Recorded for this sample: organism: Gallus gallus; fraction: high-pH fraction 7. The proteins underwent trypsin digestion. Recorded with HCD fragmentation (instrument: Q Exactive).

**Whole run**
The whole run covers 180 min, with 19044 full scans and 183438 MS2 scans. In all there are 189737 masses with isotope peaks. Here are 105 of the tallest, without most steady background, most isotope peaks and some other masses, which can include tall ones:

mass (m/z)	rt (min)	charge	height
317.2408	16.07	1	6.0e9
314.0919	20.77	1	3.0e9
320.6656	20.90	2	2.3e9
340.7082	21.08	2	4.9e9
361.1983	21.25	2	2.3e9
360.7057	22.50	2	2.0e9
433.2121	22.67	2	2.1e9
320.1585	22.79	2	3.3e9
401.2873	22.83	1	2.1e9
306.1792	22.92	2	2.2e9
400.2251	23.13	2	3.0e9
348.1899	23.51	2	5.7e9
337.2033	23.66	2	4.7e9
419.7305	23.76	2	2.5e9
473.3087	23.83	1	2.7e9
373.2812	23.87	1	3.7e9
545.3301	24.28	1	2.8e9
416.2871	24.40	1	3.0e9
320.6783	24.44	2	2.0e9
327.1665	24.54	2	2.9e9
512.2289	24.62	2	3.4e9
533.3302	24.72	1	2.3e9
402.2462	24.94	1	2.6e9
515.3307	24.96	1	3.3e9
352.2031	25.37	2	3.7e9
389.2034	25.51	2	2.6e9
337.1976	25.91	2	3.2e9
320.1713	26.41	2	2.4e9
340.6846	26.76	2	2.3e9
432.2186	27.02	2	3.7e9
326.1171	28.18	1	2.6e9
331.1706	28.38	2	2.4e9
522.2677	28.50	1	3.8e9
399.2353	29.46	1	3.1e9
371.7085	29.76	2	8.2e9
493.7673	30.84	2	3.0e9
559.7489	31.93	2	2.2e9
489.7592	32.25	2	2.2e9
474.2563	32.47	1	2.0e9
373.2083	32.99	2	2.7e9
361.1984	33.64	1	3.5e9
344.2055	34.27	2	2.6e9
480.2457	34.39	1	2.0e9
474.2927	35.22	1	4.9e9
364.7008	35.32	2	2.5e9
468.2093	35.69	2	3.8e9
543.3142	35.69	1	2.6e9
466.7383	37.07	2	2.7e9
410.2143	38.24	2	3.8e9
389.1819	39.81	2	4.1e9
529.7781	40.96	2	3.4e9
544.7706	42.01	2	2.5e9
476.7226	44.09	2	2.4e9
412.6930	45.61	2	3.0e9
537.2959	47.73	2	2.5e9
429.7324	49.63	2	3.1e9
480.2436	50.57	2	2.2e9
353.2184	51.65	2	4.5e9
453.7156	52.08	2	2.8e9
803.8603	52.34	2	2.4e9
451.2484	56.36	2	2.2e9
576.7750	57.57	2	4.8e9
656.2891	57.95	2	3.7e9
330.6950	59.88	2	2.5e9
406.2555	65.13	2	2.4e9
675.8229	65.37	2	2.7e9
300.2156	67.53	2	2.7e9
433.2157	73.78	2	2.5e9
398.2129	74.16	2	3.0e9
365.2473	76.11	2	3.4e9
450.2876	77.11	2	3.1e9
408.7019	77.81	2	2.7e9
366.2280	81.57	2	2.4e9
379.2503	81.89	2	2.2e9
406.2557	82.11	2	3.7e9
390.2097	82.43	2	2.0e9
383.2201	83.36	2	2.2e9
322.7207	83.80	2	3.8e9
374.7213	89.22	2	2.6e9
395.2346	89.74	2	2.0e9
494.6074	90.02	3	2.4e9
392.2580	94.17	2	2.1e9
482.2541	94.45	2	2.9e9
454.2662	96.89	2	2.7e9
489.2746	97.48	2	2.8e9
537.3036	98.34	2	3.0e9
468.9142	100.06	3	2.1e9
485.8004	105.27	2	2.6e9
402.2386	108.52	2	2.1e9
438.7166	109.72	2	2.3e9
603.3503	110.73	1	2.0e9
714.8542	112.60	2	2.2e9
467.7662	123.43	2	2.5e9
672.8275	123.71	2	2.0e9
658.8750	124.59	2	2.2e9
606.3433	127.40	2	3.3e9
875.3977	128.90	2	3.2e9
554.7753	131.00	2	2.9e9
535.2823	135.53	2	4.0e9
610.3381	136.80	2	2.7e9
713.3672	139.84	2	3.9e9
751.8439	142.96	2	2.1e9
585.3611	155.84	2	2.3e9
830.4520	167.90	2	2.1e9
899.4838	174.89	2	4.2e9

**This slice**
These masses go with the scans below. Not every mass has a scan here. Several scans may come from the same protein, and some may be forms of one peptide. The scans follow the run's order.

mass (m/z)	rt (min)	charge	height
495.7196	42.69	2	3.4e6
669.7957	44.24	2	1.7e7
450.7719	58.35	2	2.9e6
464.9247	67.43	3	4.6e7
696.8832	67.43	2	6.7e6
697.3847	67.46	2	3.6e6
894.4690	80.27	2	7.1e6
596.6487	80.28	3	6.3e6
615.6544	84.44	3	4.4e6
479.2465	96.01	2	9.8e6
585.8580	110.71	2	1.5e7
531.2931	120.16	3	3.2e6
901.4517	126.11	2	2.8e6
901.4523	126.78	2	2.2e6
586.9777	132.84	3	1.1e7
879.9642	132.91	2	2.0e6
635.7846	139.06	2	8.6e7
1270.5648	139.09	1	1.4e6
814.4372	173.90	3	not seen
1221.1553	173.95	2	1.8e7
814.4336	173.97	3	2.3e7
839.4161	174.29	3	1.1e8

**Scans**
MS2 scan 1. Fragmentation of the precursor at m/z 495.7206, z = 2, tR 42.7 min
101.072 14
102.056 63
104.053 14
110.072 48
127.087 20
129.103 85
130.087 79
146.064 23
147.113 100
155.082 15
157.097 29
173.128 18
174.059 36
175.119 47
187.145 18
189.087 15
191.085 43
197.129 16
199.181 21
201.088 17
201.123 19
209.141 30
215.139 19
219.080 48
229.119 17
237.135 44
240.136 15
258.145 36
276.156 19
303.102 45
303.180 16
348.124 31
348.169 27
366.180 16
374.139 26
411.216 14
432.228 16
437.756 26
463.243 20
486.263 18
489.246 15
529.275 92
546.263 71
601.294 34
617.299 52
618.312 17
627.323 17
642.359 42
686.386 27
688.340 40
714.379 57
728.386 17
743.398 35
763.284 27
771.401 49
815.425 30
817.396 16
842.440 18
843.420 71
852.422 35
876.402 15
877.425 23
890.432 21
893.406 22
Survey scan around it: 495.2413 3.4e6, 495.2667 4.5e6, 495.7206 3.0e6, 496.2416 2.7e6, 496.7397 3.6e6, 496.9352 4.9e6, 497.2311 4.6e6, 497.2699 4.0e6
Ranking:
1. [Acetyl]-MEAAGGEQR - confident, 99%
Source protein: Centromere protein S (CENPS, E1BSW7)
Fragment assignments: immonium Q 101.072, immonium E 102.056, immonium M 104.053, a1 146.064, b1 174.059, y1 175.119, b2 303.102, y2 303.180, b3 374.139, y3 432.228, y4 489.246, y5 546.263, y6 617.299, y7 688.340, y8 817.396

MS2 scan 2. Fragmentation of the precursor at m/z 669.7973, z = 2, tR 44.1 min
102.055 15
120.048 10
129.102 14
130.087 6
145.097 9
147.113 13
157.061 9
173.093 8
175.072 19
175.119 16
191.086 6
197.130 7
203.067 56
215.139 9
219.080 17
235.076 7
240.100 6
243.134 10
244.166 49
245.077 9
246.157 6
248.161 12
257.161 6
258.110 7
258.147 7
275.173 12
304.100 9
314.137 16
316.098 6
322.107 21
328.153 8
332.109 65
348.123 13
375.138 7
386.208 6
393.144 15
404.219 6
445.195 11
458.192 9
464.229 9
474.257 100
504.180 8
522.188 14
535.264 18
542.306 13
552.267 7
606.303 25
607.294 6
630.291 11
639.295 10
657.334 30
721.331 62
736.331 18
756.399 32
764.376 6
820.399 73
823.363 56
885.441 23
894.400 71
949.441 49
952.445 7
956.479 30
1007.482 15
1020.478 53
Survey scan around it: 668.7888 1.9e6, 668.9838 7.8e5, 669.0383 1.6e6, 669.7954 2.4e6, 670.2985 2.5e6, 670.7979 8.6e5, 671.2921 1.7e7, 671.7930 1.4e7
Ranking:
1. SDELASSNMEQK - confident, 99%
Source protein: Centromere protein S (CENPS, E1BSW7)
Fragment assignments: immonium E 102.055, y1-H2O 129.102, y1-NH3 130.087, y1 147.113, a2 175.072, b2 203.067, y2-H2O 257.161, y2-NH3 258.147, y2 275.173, b3 332.109, y3-H2O 386.208, b4 445.195, y6 736.331, y7 823.363, y8 894.400, y9 1007.482

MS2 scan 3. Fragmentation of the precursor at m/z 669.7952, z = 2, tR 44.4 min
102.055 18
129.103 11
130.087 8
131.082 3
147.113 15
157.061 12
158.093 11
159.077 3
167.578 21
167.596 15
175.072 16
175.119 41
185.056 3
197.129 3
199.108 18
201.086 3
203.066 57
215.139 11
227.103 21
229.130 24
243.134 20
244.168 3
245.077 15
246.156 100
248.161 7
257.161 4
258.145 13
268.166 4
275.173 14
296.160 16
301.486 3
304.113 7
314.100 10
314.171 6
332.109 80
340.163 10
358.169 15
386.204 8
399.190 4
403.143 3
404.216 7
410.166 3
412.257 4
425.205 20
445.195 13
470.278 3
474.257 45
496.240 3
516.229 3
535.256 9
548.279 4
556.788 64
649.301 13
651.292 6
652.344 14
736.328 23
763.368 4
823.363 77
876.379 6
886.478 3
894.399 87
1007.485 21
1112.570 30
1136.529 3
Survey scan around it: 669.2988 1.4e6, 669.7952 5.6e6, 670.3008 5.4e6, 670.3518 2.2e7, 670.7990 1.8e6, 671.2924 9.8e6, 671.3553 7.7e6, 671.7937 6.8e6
The same precursor as scan 2 and at about the same time. The peaks in common include scan 2's b3, b4, y1, y2, y6, y7, y8 and y9.
Ranking:
1. SDELASSNMEQK - confident, 99%
Source protein: Centromere protein S (CENPS, E1BSW7)
Fragment assignments: immonium E 102.055, y1-H2O 129.103, y1-NH3 130.087, int(AS-CO) 131.082, y1 147.113, int(AS) 159.077, a2 175.072, b2-H2O 185.056, b2 203.066, int(EL-CO) 215.139, int(EL) 243.134, int(DE) 245.077, y2-H2O 257.161, y2-NH3 258.145, y2 275.173, int(ELA-H2O) 296.160, a3 304.113, b3-H2O 314.100, int(ELA) 314.171, b3 332.109, y3-H2O 386.204, y3 404.216, b4 445.195, b5 516.229, y4 535.256, y5 649.301, y6 736.328, y7 823.363, y8 894.399, y9 1007.485, y10 1136.529

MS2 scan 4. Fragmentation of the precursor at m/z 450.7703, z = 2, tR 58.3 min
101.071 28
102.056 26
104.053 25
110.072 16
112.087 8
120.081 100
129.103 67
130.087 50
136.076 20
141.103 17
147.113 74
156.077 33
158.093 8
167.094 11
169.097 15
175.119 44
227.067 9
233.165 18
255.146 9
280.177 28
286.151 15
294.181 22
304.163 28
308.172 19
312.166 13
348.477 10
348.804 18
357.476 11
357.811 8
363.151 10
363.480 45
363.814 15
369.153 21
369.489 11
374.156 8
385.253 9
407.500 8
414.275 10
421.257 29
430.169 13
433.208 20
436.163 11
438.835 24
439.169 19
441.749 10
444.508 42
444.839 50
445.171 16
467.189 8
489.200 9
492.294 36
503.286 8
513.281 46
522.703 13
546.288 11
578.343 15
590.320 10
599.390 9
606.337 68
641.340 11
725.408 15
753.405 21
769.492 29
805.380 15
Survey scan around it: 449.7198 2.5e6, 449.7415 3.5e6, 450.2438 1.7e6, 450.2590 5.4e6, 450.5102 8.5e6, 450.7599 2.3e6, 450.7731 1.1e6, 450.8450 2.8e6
Ranking:
1. MGLK[Carbamidomethyl]GPLK - leaning, 70%
2. another sequence or form - doubtful, 30%
Source protein: Isocitrate dehydrogenase [NAD] subunit, mitochondrial (RCJMB04_31a13, Q5ZI29), if the peptide is right
Fragment assignments: immonium M 104.053, y1-H2O 129.103, y1-NH3 130.087, y1 147.113, b6-H2O(2+) 312.166, y7(2+) 385.253, y4 414.275, y5 599.390, b6 641.340, y7 769.492

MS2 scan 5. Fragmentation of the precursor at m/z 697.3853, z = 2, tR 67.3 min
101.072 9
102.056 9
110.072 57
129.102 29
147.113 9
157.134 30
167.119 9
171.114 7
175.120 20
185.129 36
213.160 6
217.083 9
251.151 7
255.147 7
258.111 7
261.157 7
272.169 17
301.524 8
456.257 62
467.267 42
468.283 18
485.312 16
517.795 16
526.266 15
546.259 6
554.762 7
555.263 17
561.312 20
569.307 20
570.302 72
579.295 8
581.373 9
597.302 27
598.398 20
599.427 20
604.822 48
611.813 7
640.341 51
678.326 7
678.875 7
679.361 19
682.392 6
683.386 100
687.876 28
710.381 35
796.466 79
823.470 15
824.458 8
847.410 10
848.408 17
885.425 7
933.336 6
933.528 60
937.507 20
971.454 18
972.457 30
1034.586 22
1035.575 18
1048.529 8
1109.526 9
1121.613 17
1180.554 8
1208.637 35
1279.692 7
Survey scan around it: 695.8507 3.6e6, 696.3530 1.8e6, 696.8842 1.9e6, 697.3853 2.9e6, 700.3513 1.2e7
Ranking:
1. IASSTHLLNPSPR at M+1 - confident, 99%
Source protein: Poly(A) polymerase (PAPOLB, A0A8V0YUZ1)
Fragment assignments: immonium H 110.072, a2 157.134, b2-H2O 167.119, y1 175.120, b2 185.129, int(HL) 251.151, y2-NH3 255.147, y2 272.169, y4 456.257, y8(2+) 467.267, b10(2+) 517.795, b11(2+) 561.312, a6 569.307, y5 570.302, b6-H2O 579.295, b6 597.302, y11(2+) 604.822, y12(2+) 640.341, a7 682.392, y6 683.386, prec-H2O(2+) 687.876, b7 710.381, y7 796.466, b8 823.470, y8 933.528, b9 937.507, y9 1034.586, b11 1121.613, y11 1208.637, y12 1279.692

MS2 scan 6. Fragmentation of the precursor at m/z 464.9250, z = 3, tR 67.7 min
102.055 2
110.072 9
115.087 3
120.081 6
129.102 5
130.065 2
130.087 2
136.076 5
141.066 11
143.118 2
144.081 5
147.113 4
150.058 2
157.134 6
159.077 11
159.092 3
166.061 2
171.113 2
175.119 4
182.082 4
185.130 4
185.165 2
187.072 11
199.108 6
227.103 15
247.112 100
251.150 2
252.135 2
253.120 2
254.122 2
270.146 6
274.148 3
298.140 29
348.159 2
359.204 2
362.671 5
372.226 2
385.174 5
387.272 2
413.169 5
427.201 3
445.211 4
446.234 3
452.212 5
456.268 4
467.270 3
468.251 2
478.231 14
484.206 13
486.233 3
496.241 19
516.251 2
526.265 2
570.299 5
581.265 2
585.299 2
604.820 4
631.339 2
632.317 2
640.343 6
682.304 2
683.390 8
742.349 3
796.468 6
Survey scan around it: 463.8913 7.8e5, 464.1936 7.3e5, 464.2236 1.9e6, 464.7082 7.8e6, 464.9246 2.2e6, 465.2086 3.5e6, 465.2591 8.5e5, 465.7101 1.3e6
Ranking:
1. IASSTHLLNPSPR - fairly confident, 90%
Source protein: Poly(A) polymerase (PAPOLB, A0A8V0YUZ1)
Fragment assignments: immonium H 110.072, a2 157.134, y1 175.119, b2 185.130, y3 359.204, y8(2+) 467.270, y5 570.299, y11(2+) 604.820, y12-H2O(2+) 631.339, y12(2+) 640.343, y6 683.390, y7 796.468

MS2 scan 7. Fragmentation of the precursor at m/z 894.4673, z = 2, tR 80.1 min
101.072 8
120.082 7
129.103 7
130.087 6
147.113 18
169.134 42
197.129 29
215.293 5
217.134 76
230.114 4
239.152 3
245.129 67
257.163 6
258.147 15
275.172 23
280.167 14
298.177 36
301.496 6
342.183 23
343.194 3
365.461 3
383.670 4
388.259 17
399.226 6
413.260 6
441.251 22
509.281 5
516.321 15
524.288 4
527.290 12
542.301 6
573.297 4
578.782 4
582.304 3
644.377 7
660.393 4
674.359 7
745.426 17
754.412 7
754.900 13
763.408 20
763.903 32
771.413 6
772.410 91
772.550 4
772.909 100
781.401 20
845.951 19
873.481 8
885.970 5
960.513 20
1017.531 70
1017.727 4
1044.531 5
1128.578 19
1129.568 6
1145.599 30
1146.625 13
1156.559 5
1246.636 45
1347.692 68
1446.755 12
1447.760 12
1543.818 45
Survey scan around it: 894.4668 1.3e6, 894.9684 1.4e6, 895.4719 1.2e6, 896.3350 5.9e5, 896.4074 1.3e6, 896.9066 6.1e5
Ranking:
1. PFPVTTQGSQTQQLQK - confident, 99%
Source protein: Poly(A) polymerase (PAPOLB, A0A8V0YUZ1)
Fragment assignments: immonium Q 101.072, immonium F 120.082, y1-H2O 129.103, y1-NH3 130.087, y1 147.113, int(PV-CO) 169.134, int(PV) 197.129, a2 217.134, int(TQ) 230.114, b2 245.129, y2-H2O 257.163, y2-NH3 258.147, y2 275.172, int(PVT-H2O) 280.167, int(PVT) 298.177, b3 342.183, y3 388.259, int(PVTT) 399.226, a4 413.260, b4 441.251, y4 516.321, b5-H2O 524.288, b5 542.301, y10(2+) 573.297, y5 644.377, y12(2+) 674.359, y6 745.426, y14-H2O(2+) 763.408, y14-NH3(2+) 763.903, b7 771.413, y14(2+) 772.410, y14(2+)+i 772.909, y15(2+) 845.951, y7 873.481, prec-NH3(2+) 885.970, y8 960.513, y9 1017.531, y10-NH3 1128.578, y10 1145.599, y11 1246.636, y12 1347.692, y13 1446.755, y13+i 1447.760, y14 1543.818

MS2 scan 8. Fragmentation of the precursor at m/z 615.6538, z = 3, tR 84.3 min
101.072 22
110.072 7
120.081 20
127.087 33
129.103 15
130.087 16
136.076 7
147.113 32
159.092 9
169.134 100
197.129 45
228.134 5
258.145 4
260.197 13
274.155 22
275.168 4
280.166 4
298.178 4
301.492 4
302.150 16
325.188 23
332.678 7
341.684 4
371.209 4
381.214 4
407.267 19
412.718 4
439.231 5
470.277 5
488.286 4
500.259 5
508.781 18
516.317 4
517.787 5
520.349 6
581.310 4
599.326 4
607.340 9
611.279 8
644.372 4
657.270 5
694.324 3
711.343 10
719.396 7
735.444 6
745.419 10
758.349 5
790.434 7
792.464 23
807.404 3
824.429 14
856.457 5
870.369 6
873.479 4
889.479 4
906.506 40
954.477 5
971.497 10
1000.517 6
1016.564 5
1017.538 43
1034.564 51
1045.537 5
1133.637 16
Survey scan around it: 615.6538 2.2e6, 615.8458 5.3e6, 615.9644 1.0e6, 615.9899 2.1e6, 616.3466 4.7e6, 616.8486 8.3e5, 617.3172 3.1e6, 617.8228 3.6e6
Compared with scan 7, the neutral mass is about 57.02 Da heavier. Shared peaks include scan 7's y1, y2, y4, y5, y6, y7 and y9. Shifted by that mass: that scan's b2 to 302.150, b5 to 599.326.
Ranking:
1. [Carbamidomethyl]-PFPVTTQGSQTQQLQK - leaning, 70%
2. another sequence or form - doubtful, 30%
Source protein: Poly(A) polymerase (PAPOLB, A0A8V0YUZ1), if the peptide is right
Fragment assignments: immonium Q 101.072, immonium F 120.081, a1 127.087, y1-H2O 129.103, y1-NH3 130.087, y1 147.113, y2-NH3 258.145, a2 274.155, y2 275.168, int(PVT-H2O) 280.166, int(PVT) 298.178, b2 302.150, a3 371.209, y9-H2O(2+) 500.259, y4 516.317, b5-H2O 581.310, b5 599.326, y5 644.372, y6 745.419, y7-NH3 856.457, y7 873.479, b9-H2O 954.477, y9-NH3 1000.517, y9 1017.538

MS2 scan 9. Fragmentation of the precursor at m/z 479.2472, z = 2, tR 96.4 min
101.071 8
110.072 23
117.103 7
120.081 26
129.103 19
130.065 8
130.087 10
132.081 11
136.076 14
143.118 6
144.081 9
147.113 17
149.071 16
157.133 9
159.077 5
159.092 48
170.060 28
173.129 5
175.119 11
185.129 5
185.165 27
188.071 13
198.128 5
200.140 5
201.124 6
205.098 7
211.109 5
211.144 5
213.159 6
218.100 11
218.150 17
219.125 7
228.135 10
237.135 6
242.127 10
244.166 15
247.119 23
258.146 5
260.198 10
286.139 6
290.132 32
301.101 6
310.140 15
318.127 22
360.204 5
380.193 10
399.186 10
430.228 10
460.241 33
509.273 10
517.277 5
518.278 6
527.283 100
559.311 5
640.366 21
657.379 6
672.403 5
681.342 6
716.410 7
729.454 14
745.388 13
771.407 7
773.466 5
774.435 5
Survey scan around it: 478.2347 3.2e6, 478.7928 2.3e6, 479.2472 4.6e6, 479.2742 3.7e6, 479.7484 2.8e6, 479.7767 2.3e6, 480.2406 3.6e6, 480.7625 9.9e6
Ranking:
1. WMIPPDAK - confident, 99%
Source protein: Isocitrate dehydrogenase [NAD] subunit, mitochondrial (RCJMB04_31a13, Q5ZI29)
Fragment assignments: y1-H2O 129.103, y1-NH3 130.087, y1 147.113, immonium W 159.092, y2-H2O 200.140, y2-NH3 201.124, y2 218.150, a2 290.132, int(PPD) 310.140, b2 318.127, y4 430.228, y5-H2O 509.273, y5 527.283, y6 640.366, y7 771.407

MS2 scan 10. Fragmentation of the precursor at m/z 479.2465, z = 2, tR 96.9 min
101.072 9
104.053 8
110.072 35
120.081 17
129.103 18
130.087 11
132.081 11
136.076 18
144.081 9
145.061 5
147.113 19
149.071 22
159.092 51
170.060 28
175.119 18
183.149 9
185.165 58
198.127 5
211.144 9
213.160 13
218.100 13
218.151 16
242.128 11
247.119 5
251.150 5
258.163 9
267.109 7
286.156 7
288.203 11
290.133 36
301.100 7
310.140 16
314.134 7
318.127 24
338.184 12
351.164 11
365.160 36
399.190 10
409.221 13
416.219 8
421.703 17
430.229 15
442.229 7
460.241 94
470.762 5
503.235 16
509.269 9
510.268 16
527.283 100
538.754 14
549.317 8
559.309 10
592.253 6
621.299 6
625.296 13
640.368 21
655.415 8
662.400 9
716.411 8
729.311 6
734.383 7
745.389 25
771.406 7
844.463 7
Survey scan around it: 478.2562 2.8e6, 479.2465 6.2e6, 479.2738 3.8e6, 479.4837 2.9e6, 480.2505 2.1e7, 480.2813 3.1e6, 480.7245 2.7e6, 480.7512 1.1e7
The same precursor as scan 9. The peaks in common include scan 9's b2, y1, y2, y4, y5, y6 and y7.
Ranking:
1. WMIPPDAK - confident, 99%
Source protein: Isocitrate dehydrogenase [NAD] subunit, mitochondrial (RCJMB04_31a13, Q5ZI29)
Fragment assignments: immonium M 104.053, y1-H2O 129.103, y1-NH3 130.087, y1 147.113, immonium W 159.092, y2 218.151, a2 290.133, int(PPD) 310.140, b2 318.127, y4 430.229, y5-H2O 509.269, y5 527.283, y6 640.368, y7 771.406
Probably mixed in: HEMPPHIYAITDTAYR, 4+, precursor 479.48. Ions: y1 175.119, b2 267.109, y2 338.184, y3 409.221, y4 510.268, b5 592.253, y5 625.296, b6 729.311

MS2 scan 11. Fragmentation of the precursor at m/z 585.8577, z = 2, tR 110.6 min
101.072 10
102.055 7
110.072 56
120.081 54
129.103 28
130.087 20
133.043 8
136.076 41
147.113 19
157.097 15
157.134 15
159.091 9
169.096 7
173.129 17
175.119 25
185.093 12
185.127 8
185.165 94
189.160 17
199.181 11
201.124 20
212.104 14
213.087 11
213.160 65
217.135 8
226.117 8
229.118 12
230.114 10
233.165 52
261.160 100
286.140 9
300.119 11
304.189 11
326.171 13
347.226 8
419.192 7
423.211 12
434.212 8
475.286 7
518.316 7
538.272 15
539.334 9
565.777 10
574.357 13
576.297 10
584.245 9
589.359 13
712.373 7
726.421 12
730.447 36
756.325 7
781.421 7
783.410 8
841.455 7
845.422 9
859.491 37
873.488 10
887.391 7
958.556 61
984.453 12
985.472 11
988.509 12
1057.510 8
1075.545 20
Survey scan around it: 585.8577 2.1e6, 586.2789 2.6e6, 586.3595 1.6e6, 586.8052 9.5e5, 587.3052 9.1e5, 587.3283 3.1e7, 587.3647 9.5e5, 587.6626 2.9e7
Ranking:
1. VIVEGVVQSIK - confident, 99%
Source protein: Isocitrate dehydrogenase [NAD] subunit, mitochondrial (RCJMB04_31a13, Q5ZI29)
Fragment assignments: immonium Q 101.072, immonium E 102.055, y1-H2O 129.103, y1-NH3 130.087, y1 147.113, a2 185.165, b2 213.160, int(VEG) 286.140, y3 347.226, y4 475.286, y5 574.357, y7 730.447, y8 859.491, y9 958.556

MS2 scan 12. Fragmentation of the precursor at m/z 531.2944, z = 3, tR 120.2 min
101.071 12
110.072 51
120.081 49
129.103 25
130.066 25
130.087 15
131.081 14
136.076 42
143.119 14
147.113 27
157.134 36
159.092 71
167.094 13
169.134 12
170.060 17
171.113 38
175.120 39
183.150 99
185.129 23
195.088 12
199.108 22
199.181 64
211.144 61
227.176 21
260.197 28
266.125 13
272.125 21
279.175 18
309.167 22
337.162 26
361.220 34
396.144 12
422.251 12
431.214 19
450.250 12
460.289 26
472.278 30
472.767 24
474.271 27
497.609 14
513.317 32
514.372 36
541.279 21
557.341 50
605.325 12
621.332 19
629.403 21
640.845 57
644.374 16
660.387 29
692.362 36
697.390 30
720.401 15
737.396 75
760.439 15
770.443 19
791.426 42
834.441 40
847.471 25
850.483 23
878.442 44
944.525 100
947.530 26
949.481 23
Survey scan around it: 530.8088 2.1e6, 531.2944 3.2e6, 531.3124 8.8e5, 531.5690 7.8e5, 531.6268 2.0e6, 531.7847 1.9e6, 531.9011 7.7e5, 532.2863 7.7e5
Ranking:
1. TPIAAGHPSMN[Deamidated]LLLR - confident, 99%
Source protein: Isocitrate dehydrogenase [NAD] subunit, mitochondrial (RCJMB04_31a13, Q5ZI29)
Fragment assignments: immonium H 110.072, a2 171.113, y1 175.120, b2 199.108, int(AGH) 266.125, int(AAGH) 337.162, y8(2+) 472.767, y14(3+) 497.609, y4 514.372, y11(2+) 605.325, y5 629.403, y12(2+) 640.845, y13(2+) 697.390, y14-NH3(2+) 737.396, y6 760.439, y7 847.471, y8 944.525

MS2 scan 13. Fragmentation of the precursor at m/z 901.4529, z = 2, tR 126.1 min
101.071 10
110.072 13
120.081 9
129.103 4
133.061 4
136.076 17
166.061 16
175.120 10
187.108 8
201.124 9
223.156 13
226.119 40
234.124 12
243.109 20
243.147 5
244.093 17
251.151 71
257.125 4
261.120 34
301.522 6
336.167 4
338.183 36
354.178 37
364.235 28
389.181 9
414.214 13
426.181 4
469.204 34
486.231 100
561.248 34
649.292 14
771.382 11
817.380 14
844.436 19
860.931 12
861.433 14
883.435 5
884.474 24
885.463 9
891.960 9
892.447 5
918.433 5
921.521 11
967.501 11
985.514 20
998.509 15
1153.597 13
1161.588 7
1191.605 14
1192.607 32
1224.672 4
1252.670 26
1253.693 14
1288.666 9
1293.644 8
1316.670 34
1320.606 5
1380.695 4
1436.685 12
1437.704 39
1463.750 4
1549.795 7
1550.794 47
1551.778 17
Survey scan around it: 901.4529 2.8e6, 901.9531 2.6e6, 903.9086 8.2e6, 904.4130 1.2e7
Ranking:
1. YHLM[Oxidation]PIITPAYPQQN - confident, 99%
Source protein: Poly(A) polymerase (PAPOLB, A0A8V0YUZ1) (or a close relative)
Fragment assignments: immonium Q 101.071, immonium H 110.072, y1 133.061, immonium Y 136.076, y2-H2O 243.109, y2-NH3 244.093, y2 261.120, int(PQQ) 354.178, y3 389.181, b3 414.214, y4-NH3 469.204, y4 486.231, b4 561.248, y5 649.292, b6 771.382, y7 817.380, b7 884.474, prec-H2O(2+) 892.447, y8 918.433, b8-CH4SO 921.521, b8-H2O 967.501, b8 985.514, b10 1153.597, b11-CH4SO 1252.670, b11 1316.670

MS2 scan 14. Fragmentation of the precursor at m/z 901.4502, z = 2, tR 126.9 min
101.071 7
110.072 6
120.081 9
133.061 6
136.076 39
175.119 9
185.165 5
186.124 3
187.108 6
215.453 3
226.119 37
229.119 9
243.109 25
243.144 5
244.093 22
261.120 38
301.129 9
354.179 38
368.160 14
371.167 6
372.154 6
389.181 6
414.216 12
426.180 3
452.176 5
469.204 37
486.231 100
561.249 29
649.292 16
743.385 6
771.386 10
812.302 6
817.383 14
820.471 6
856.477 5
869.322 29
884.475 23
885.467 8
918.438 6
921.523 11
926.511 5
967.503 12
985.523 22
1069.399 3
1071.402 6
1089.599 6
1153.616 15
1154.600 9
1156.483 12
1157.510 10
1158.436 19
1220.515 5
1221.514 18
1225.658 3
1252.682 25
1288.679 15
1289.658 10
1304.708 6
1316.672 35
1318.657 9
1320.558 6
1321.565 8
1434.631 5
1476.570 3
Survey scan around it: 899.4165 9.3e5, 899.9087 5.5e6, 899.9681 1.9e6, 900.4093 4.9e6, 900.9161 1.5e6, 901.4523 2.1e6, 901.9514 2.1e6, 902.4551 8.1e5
Same precursor as scan 13. Recurring here: scan 13's b11, y1, y2, y3, y4, y5, y7 and y8.
Ranking:
1. YHLM[Oxidation]PIITPAYPQQN - confident, 99%
Source protein: Poly(A) polymerase (PAPOLB, A0A8V0YUZ1) (or a close relative)
Fragment assignments: immonium Q 101.071, immonium H 110.072, y1 133.061, immonium Y 136.076, int(PQ) 226.119, y2-H2O 243.109, y2-NH3 244.093, y2 261.120, b2 301.129, int(PQQ) 354.179, y3-H2O 371.167, y3-NH3 372.154, y3 389.181, b3 414.216, y4-NH3 469.204, y4 486.231, b4 561.249, y5 649.292, b6 771.386, y7 817.383, b7-CH4SO 820.471, a7 856.477, b7 884.475, y8 918.438, b8-CH4SO 921.523, b8-H2O 967.503, b8 985.523, b10 1153.616, b11-CH4SO 1252.682, a11 1288.679, b11 1316.672

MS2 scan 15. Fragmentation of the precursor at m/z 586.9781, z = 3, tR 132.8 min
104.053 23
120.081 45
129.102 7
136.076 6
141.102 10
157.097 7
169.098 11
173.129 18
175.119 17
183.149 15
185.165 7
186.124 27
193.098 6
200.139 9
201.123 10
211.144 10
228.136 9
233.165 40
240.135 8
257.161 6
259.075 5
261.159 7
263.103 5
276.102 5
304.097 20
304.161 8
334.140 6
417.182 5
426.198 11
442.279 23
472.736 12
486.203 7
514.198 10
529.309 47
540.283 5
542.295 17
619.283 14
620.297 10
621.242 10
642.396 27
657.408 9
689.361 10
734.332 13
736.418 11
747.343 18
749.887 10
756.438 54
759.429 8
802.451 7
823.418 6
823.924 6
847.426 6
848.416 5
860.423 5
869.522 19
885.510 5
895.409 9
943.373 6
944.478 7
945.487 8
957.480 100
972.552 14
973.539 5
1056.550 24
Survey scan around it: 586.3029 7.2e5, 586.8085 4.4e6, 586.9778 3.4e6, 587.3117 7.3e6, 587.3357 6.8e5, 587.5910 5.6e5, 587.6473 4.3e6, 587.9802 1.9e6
Ranking:
1. IFDAAK[Carbamidomethyl]VPIQWEER - leaning, 70%
2. another sequence or form - doubtful, 30%
Source protein: Isocitrate dehydrogenase [NAD] subunit, mitochondrial (RCJMB04_31a13, Q5ZI29), if the peptide is right
Fragment assignments: immonium F 120.081, y1 175.119, a2 233.165, b2 261.159, y2 304.161, int(FDA) 334.140, y4 619.283, y5 747.343, y12(2+) 749.887, b7 802.451, y13(2+) 823.418, y13(2+)+i 823.924, y6 860.423, y7 957.480, y8 1056.550

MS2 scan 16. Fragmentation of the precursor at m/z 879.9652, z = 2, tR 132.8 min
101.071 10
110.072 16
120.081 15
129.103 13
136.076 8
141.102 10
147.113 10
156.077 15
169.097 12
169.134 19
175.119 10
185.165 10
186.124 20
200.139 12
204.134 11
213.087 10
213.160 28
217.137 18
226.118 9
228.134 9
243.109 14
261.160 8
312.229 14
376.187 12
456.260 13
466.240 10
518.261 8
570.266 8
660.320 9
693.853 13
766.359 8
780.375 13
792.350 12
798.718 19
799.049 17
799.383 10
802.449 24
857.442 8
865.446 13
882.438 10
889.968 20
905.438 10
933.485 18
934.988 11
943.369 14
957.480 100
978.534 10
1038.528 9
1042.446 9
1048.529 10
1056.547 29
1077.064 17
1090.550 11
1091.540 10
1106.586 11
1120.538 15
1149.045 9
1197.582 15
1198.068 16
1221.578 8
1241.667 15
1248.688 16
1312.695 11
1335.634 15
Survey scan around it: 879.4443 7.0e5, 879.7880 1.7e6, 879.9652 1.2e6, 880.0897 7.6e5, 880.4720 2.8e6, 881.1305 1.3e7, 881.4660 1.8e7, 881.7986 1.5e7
Ranking:
1. IFDAAK[Carbamidomethyl]VPIQWEER - fairly confident, 90%
Source protein: Isocitrate dehydrogenase [NAD] subunit, mitochondrial (RCJMB04_31a13, Q5ZI29)
Fragment assignments: immonium Q 101.071, immonium F 120.081, y1 175.119, b2 261.160, b3 376.187, b5 518.261, b7 802.449, y7 957.480, y8-H2O 1038.528, y8 1056.547, y9 1241.667, y10 1312.695

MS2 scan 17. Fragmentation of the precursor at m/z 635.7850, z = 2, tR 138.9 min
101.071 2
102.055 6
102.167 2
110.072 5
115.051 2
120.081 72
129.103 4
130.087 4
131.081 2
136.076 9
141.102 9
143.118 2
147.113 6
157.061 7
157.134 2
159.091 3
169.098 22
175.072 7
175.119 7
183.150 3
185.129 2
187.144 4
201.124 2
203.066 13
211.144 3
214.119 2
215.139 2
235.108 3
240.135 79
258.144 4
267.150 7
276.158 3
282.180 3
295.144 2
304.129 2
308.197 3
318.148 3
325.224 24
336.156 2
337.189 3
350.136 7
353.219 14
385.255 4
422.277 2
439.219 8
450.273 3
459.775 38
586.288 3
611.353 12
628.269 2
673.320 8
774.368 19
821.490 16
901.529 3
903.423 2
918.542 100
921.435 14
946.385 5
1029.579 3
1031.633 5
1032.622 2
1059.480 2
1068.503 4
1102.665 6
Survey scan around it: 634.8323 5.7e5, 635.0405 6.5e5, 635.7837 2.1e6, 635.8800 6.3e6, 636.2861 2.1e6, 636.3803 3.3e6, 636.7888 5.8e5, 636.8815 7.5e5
Ranking:
1. SDFFTSFYEK - confident, 99%
Source protein: Poly(A) polymerase (PAPOLB, A0A8V0YUZ1)
Fragment assignments: immonium E 102.055, immonium F 120.081, y1-H2O 129.103, y1-NH3 130.087, immonium Y 136.076, y1 147.113, a2 175.072, b2 203.066, y2-H2O 258.144, y2 276.158, int(FTS-H2O) 318.148, int(FTS) 336.156, b3 350.136, y3 439.219, y4 586.288, y5 673.320, y6 774.368, y7-H2O 903.423, y7 921.435, y8 1068.503

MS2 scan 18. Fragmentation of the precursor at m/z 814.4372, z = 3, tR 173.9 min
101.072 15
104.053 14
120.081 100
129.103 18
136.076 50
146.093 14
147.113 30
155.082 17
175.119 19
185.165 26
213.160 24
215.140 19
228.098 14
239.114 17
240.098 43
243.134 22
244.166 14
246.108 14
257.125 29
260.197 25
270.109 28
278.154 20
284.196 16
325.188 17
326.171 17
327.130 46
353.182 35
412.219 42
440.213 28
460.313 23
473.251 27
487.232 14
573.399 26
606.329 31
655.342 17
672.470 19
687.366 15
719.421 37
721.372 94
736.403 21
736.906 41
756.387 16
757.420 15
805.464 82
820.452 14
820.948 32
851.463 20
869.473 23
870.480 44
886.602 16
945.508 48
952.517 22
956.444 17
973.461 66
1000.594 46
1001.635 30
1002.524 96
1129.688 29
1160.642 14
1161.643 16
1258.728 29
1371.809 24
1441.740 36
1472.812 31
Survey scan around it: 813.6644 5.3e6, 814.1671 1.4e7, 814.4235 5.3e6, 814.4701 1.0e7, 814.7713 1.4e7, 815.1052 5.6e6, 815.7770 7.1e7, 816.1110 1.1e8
Ranking:
1. SSAVQTVTLIPGDGIGPEISAAVMK - fairly confident, 90%
Source protein: Isocitrate dehydrogenase [NAD] subunit, mitochondrial (RCJMB04_31a13, Q5ZI29)
Fragment assignments: immonium Q 101.072, immonium M 104.053, y1-H2O 129.103, y1 147.113, b3-H2O 228.098, b3 246.108, int(PGD) 270.109, y2 278.154, int(GIGP) 325.188, int(PGDG) 327.130, int(PGDGI) 440.213, y6 606.329, b7-H2O 655.342, y7 719.421, y15(2+) 721.372, b8-H2O 756.387, b9-H2O 869.473, y9 945.508, y10 1002.524, y15 1441.740

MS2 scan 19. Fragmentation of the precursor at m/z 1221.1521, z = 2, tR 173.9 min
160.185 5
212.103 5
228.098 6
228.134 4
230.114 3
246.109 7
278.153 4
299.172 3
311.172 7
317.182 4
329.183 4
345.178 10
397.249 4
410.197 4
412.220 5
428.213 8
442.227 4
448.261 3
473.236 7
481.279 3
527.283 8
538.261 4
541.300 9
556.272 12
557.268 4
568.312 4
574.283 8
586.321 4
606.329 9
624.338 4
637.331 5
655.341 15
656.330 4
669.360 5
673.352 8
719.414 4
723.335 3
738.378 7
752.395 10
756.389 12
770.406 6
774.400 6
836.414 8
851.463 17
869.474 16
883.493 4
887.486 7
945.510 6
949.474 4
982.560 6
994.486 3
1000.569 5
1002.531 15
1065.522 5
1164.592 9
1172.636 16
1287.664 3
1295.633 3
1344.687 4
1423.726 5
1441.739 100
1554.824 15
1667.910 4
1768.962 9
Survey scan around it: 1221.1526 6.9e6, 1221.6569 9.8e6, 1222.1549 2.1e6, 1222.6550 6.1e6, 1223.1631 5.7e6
The same neutral mass as scan 18, at another charge and at about the same time. Shared peaks include that scan's b3, y2, y6, y7, y9, y10 and y15.
Ranking:
1. SSAVQTVTLIPGDGIGPEISAAVMK - confident, 99%
Source protein: Isocitrate dehydrogenase [NAD] subunit, mitochondrial (RCJMB04_31a13, Q5ZI29)
Fragment assignments: int(QT-H2O) 212.103, b3-H2O 228.098, int(VQ) 228.134, int(QT) 230.114, b3 246.109, y2 278.153, int(AVQ) 299.172, int(VQT-H2O) 311.172, a4 317.182, int(VQT) 329.183, b4 345.178, y4 448.261, b5 473.236, b6-H2O 556.272, b6 574.283, y6 606.329, b7-H2O 655.341, b7-NH3 656.330, b7 673.352, y7 719.414, b8-H2O 756.389, b8 774.400, b9-H2O 869.474, b9 887.486, y9 945.510, b10-H2O 982.560, b10 1000.569, y10 1002.531, y12 1172.636, y13 1287.664, y14 1344.687, y15-H2O 1423.726, y15 1441.739, y16 1554.824, y17 1667.910, y18 1768.962

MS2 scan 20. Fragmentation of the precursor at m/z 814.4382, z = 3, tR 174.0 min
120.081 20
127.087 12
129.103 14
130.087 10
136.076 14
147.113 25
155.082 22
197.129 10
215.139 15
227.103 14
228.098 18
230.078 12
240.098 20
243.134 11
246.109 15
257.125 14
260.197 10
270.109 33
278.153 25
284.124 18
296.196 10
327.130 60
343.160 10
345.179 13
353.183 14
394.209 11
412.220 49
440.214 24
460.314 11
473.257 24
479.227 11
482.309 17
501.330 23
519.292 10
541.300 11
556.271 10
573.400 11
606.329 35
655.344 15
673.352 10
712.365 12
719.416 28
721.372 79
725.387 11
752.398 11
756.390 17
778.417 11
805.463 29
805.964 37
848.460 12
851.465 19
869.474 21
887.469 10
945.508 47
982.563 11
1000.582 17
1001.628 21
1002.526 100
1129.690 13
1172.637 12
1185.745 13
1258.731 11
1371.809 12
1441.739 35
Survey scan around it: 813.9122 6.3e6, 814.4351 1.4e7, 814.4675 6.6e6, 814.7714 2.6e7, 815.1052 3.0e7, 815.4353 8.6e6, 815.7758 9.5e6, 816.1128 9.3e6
The same precursor as scan 18 and at about the same time. Shared peaks include that scan's y1, y2, y6, y7, y9, y10, y15 and y15(2+).
Ranking:
1. SSAVQTVTLIPGDGIGPEISAAVMK - confident, 99%
Source protein: Isocitrate dehydrogenase [NAD] subunit, mitochondrial (RCJMB04_31a13, Q5ZI29)
Fragment assignments: int(PG-CO) 127.087, y1-H2O 129.103, y1-NH3 130.087, y1 147.113, int(PG) 155.082, int(TL-H2O) 197.129, int(TL) 215.139, int(PE) 227.103, b3-H2O 228.098, int(GDG) 230.078, int(EI) 243.134, b3 246.109, int(PGD) 270.109, y2 278.153, int(GPE) 284.124, int(PGDG) 327.130, int(GDGI) 343.160, b4 345.179, int(PGDGI) 440.214, y9(2+) 473.257, y5 519.292, b6-H2O 556.271, y6 606.329, b7-H2O 655.344, b7 673.352, y15-H2O(2+) 712.365, y7 719.416, y15(2+) 721.372, b8-H2O 756.390, y8 848.460, b9-H2O 869.474, y9 945.508, b10-H2O 982.563, y10 1002.526, y12 1172.637, y15 1441.739

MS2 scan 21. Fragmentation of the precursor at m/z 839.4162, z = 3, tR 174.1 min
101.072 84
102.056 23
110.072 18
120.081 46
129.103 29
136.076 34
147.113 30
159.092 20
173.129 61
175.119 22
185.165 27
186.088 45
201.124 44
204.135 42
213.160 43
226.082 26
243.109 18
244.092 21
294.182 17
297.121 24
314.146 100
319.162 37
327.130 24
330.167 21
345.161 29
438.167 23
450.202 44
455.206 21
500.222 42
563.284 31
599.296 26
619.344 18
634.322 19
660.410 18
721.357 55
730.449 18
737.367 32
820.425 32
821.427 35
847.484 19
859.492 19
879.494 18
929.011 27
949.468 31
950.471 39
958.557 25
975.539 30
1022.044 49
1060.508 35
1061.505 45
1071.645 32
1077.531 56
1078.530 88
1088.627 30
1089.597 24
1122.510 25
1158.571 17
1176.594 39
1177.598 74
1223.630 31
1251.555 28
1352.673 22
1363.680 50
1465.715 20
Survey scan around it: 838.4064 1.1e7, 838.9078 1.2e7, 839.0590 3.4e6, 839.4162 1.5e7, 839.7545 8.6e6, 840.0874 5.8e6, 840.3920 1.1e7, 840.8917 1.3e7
Against scan 11, this peptide measures about 1345.53 Da heavier. The peaks in common include that scan's y1, y7, y8 and y9.
Ranking:
1. ENTEGEYSGIEHVIVEGVVQSIK - fairly confident, 90%
Source protein: Isocitrate dehydrogenase [NAD] subunit, mitochondrial (RCJMB04_31a13, Q5ZI29)
Fragment assignments: immonium Q 101.072, a1 102.056, immonium H 110.072, y1-H2O 129.103, immonium Y 136.076, y1 147.113, b2-H2O 226.082, b2 244.092, b3-H2O 327.130, y7 730.449, y16(2+) 847.484, y8 859.492, y17(2+) 929.011, y9 958.557, y19(2+) 1022.044, y10 1071.645
Probably mixed in: ANQWVQEVSALMDGK, 2+, precursor 838.41. Ions: b2 186.088, y2 204.135, b3 314.146, y3 319.162, y4 450.202, y5 563.284, b5 599.296, y6 634.322, y7 721.357, y8 820.425, y9 949.468, y10 1077.531, y11 1176.594

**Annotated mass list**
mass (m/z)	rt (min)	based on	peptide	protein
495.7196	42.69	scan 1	[Acetyl]-MEAAGGEQR	CENPS
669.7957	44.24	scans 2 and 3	SDELASSNMEQK	CENPS
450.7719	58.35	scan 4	MGLK[Carbamidomethyl]GPLK (uncertain)	Isocitrate dehydrogenase [NAD] subunit, mitochondrial (Q5ZI29), if the peptide is right
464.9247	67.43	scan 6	IASSTHLLNPSPR	PAPOLB
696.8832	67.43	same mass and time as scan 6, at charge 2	IASSTHLLNPSPR	PAPOLB
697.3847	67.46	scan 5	IASSTHLLNPSPR at M+1	PAPOLB
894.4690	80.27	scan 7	PFPVTTQGSQTQQLQK	PAPOLB
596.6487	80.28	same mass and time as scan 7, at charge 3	PFPVTTQGSQTQQLQK	PAPOLB
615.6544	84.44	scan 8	[Carbamidomethyl]-PFPVTTQGSQTQQLQK (uncertain)	PAPOLB, if the peptide is right
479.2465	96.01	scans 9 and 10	WMIPPDAK	Isocitrate dehydrogenase [NAD] subunit, mitochondrial (Q5ZI29)
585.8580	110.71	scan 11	VIVEGVVQSIK	Isocitrate dehydrogenase [NAD] subunit, mitochondrial (Q5ZI29)
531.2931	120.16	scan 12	TPIAAGHPSMN[Deamidated]LLLR	Isocitrate dehydrogenase [NAD] subunit, mitochondrial (Q5ZI29)
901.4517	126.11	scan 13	YHLM[Oxidation]PIITPAYPQQN	PAPOLB (or a close relative)
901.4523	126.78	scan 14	YHLM[Oxidation]PIITPAYPQQN	PAPOLB (or a close relative)
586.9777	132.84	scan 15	IFDAAK[Carbamidomethyl]VPIQWEER (uncertain)	Isocitrate dehydrogenase [NAD] subunit, mitochondrial (Q5ZI29), if the peptide is right
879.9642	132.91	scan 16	IFDAAK[Carbamidomethyl]VPIQWEER	Isocitrate dehydrogenase [NAD] subunit, mitochondrial (Q5ZI29)
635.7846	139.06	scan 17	SDFFTSFYEK	PAPOLB
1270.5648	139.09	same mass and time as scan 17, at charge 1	SDFFTSFYEK	PAPOLB
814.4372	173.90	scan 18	SSAVQTVTLIPGDGIGPEISAAVMK	Isocitrate dehydrogenase [NAD] subunit, mitochondrial (Q5ZI29)
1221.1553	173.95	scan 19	SSAVQTVTLIPGDGIGPEISAAVMK	Isocitrate dehydrogenase [NAD] subunit, mitochondrial (Q5ZI29)
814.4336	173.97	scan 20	SSAVQTVTLIPGDGIGPEISAAVMK	Isocitrate dehydrogenase [NAD] subunit, mitochondrial (Q5ZI29)
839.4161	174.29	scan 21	ENTEGEYSGIEHVIVEGVVQSIK	Isocitrate dehydrogenase [NAD] subunit, mitochondrial (Q5ZI29)

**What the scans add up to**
- Scans 1, 2 and 3: 2 peptides of Centromere protein S (CENPS, E1BSW7). These scans cover residues 1-9 and 97-108 of its 139 residues.
- Scans 5, 6, 7, 13, 14 and 17: 4 peptides of Poly(A) polymerase (PAPOLB, A0A8V0YUZ1). These scans cover residues 2-17, 126-135, 309-323 and 614-626 of its 767 residues. 1 of the peptides could also come from a close relative. Scan 8 may belong here too.
- Scans 9, 10, 11, 12, 16, 18, 19, 20 and 21: 6 peptides of Isocitrate dehydrogenase [NAD] subunit, mitochondrial (RCJMB04_31a13, Q5ZI29). These scans cover residues 28-66, 78-85, 101-115 and 147-169 of its 370 residues. Scans 4 and 15 may belong here too.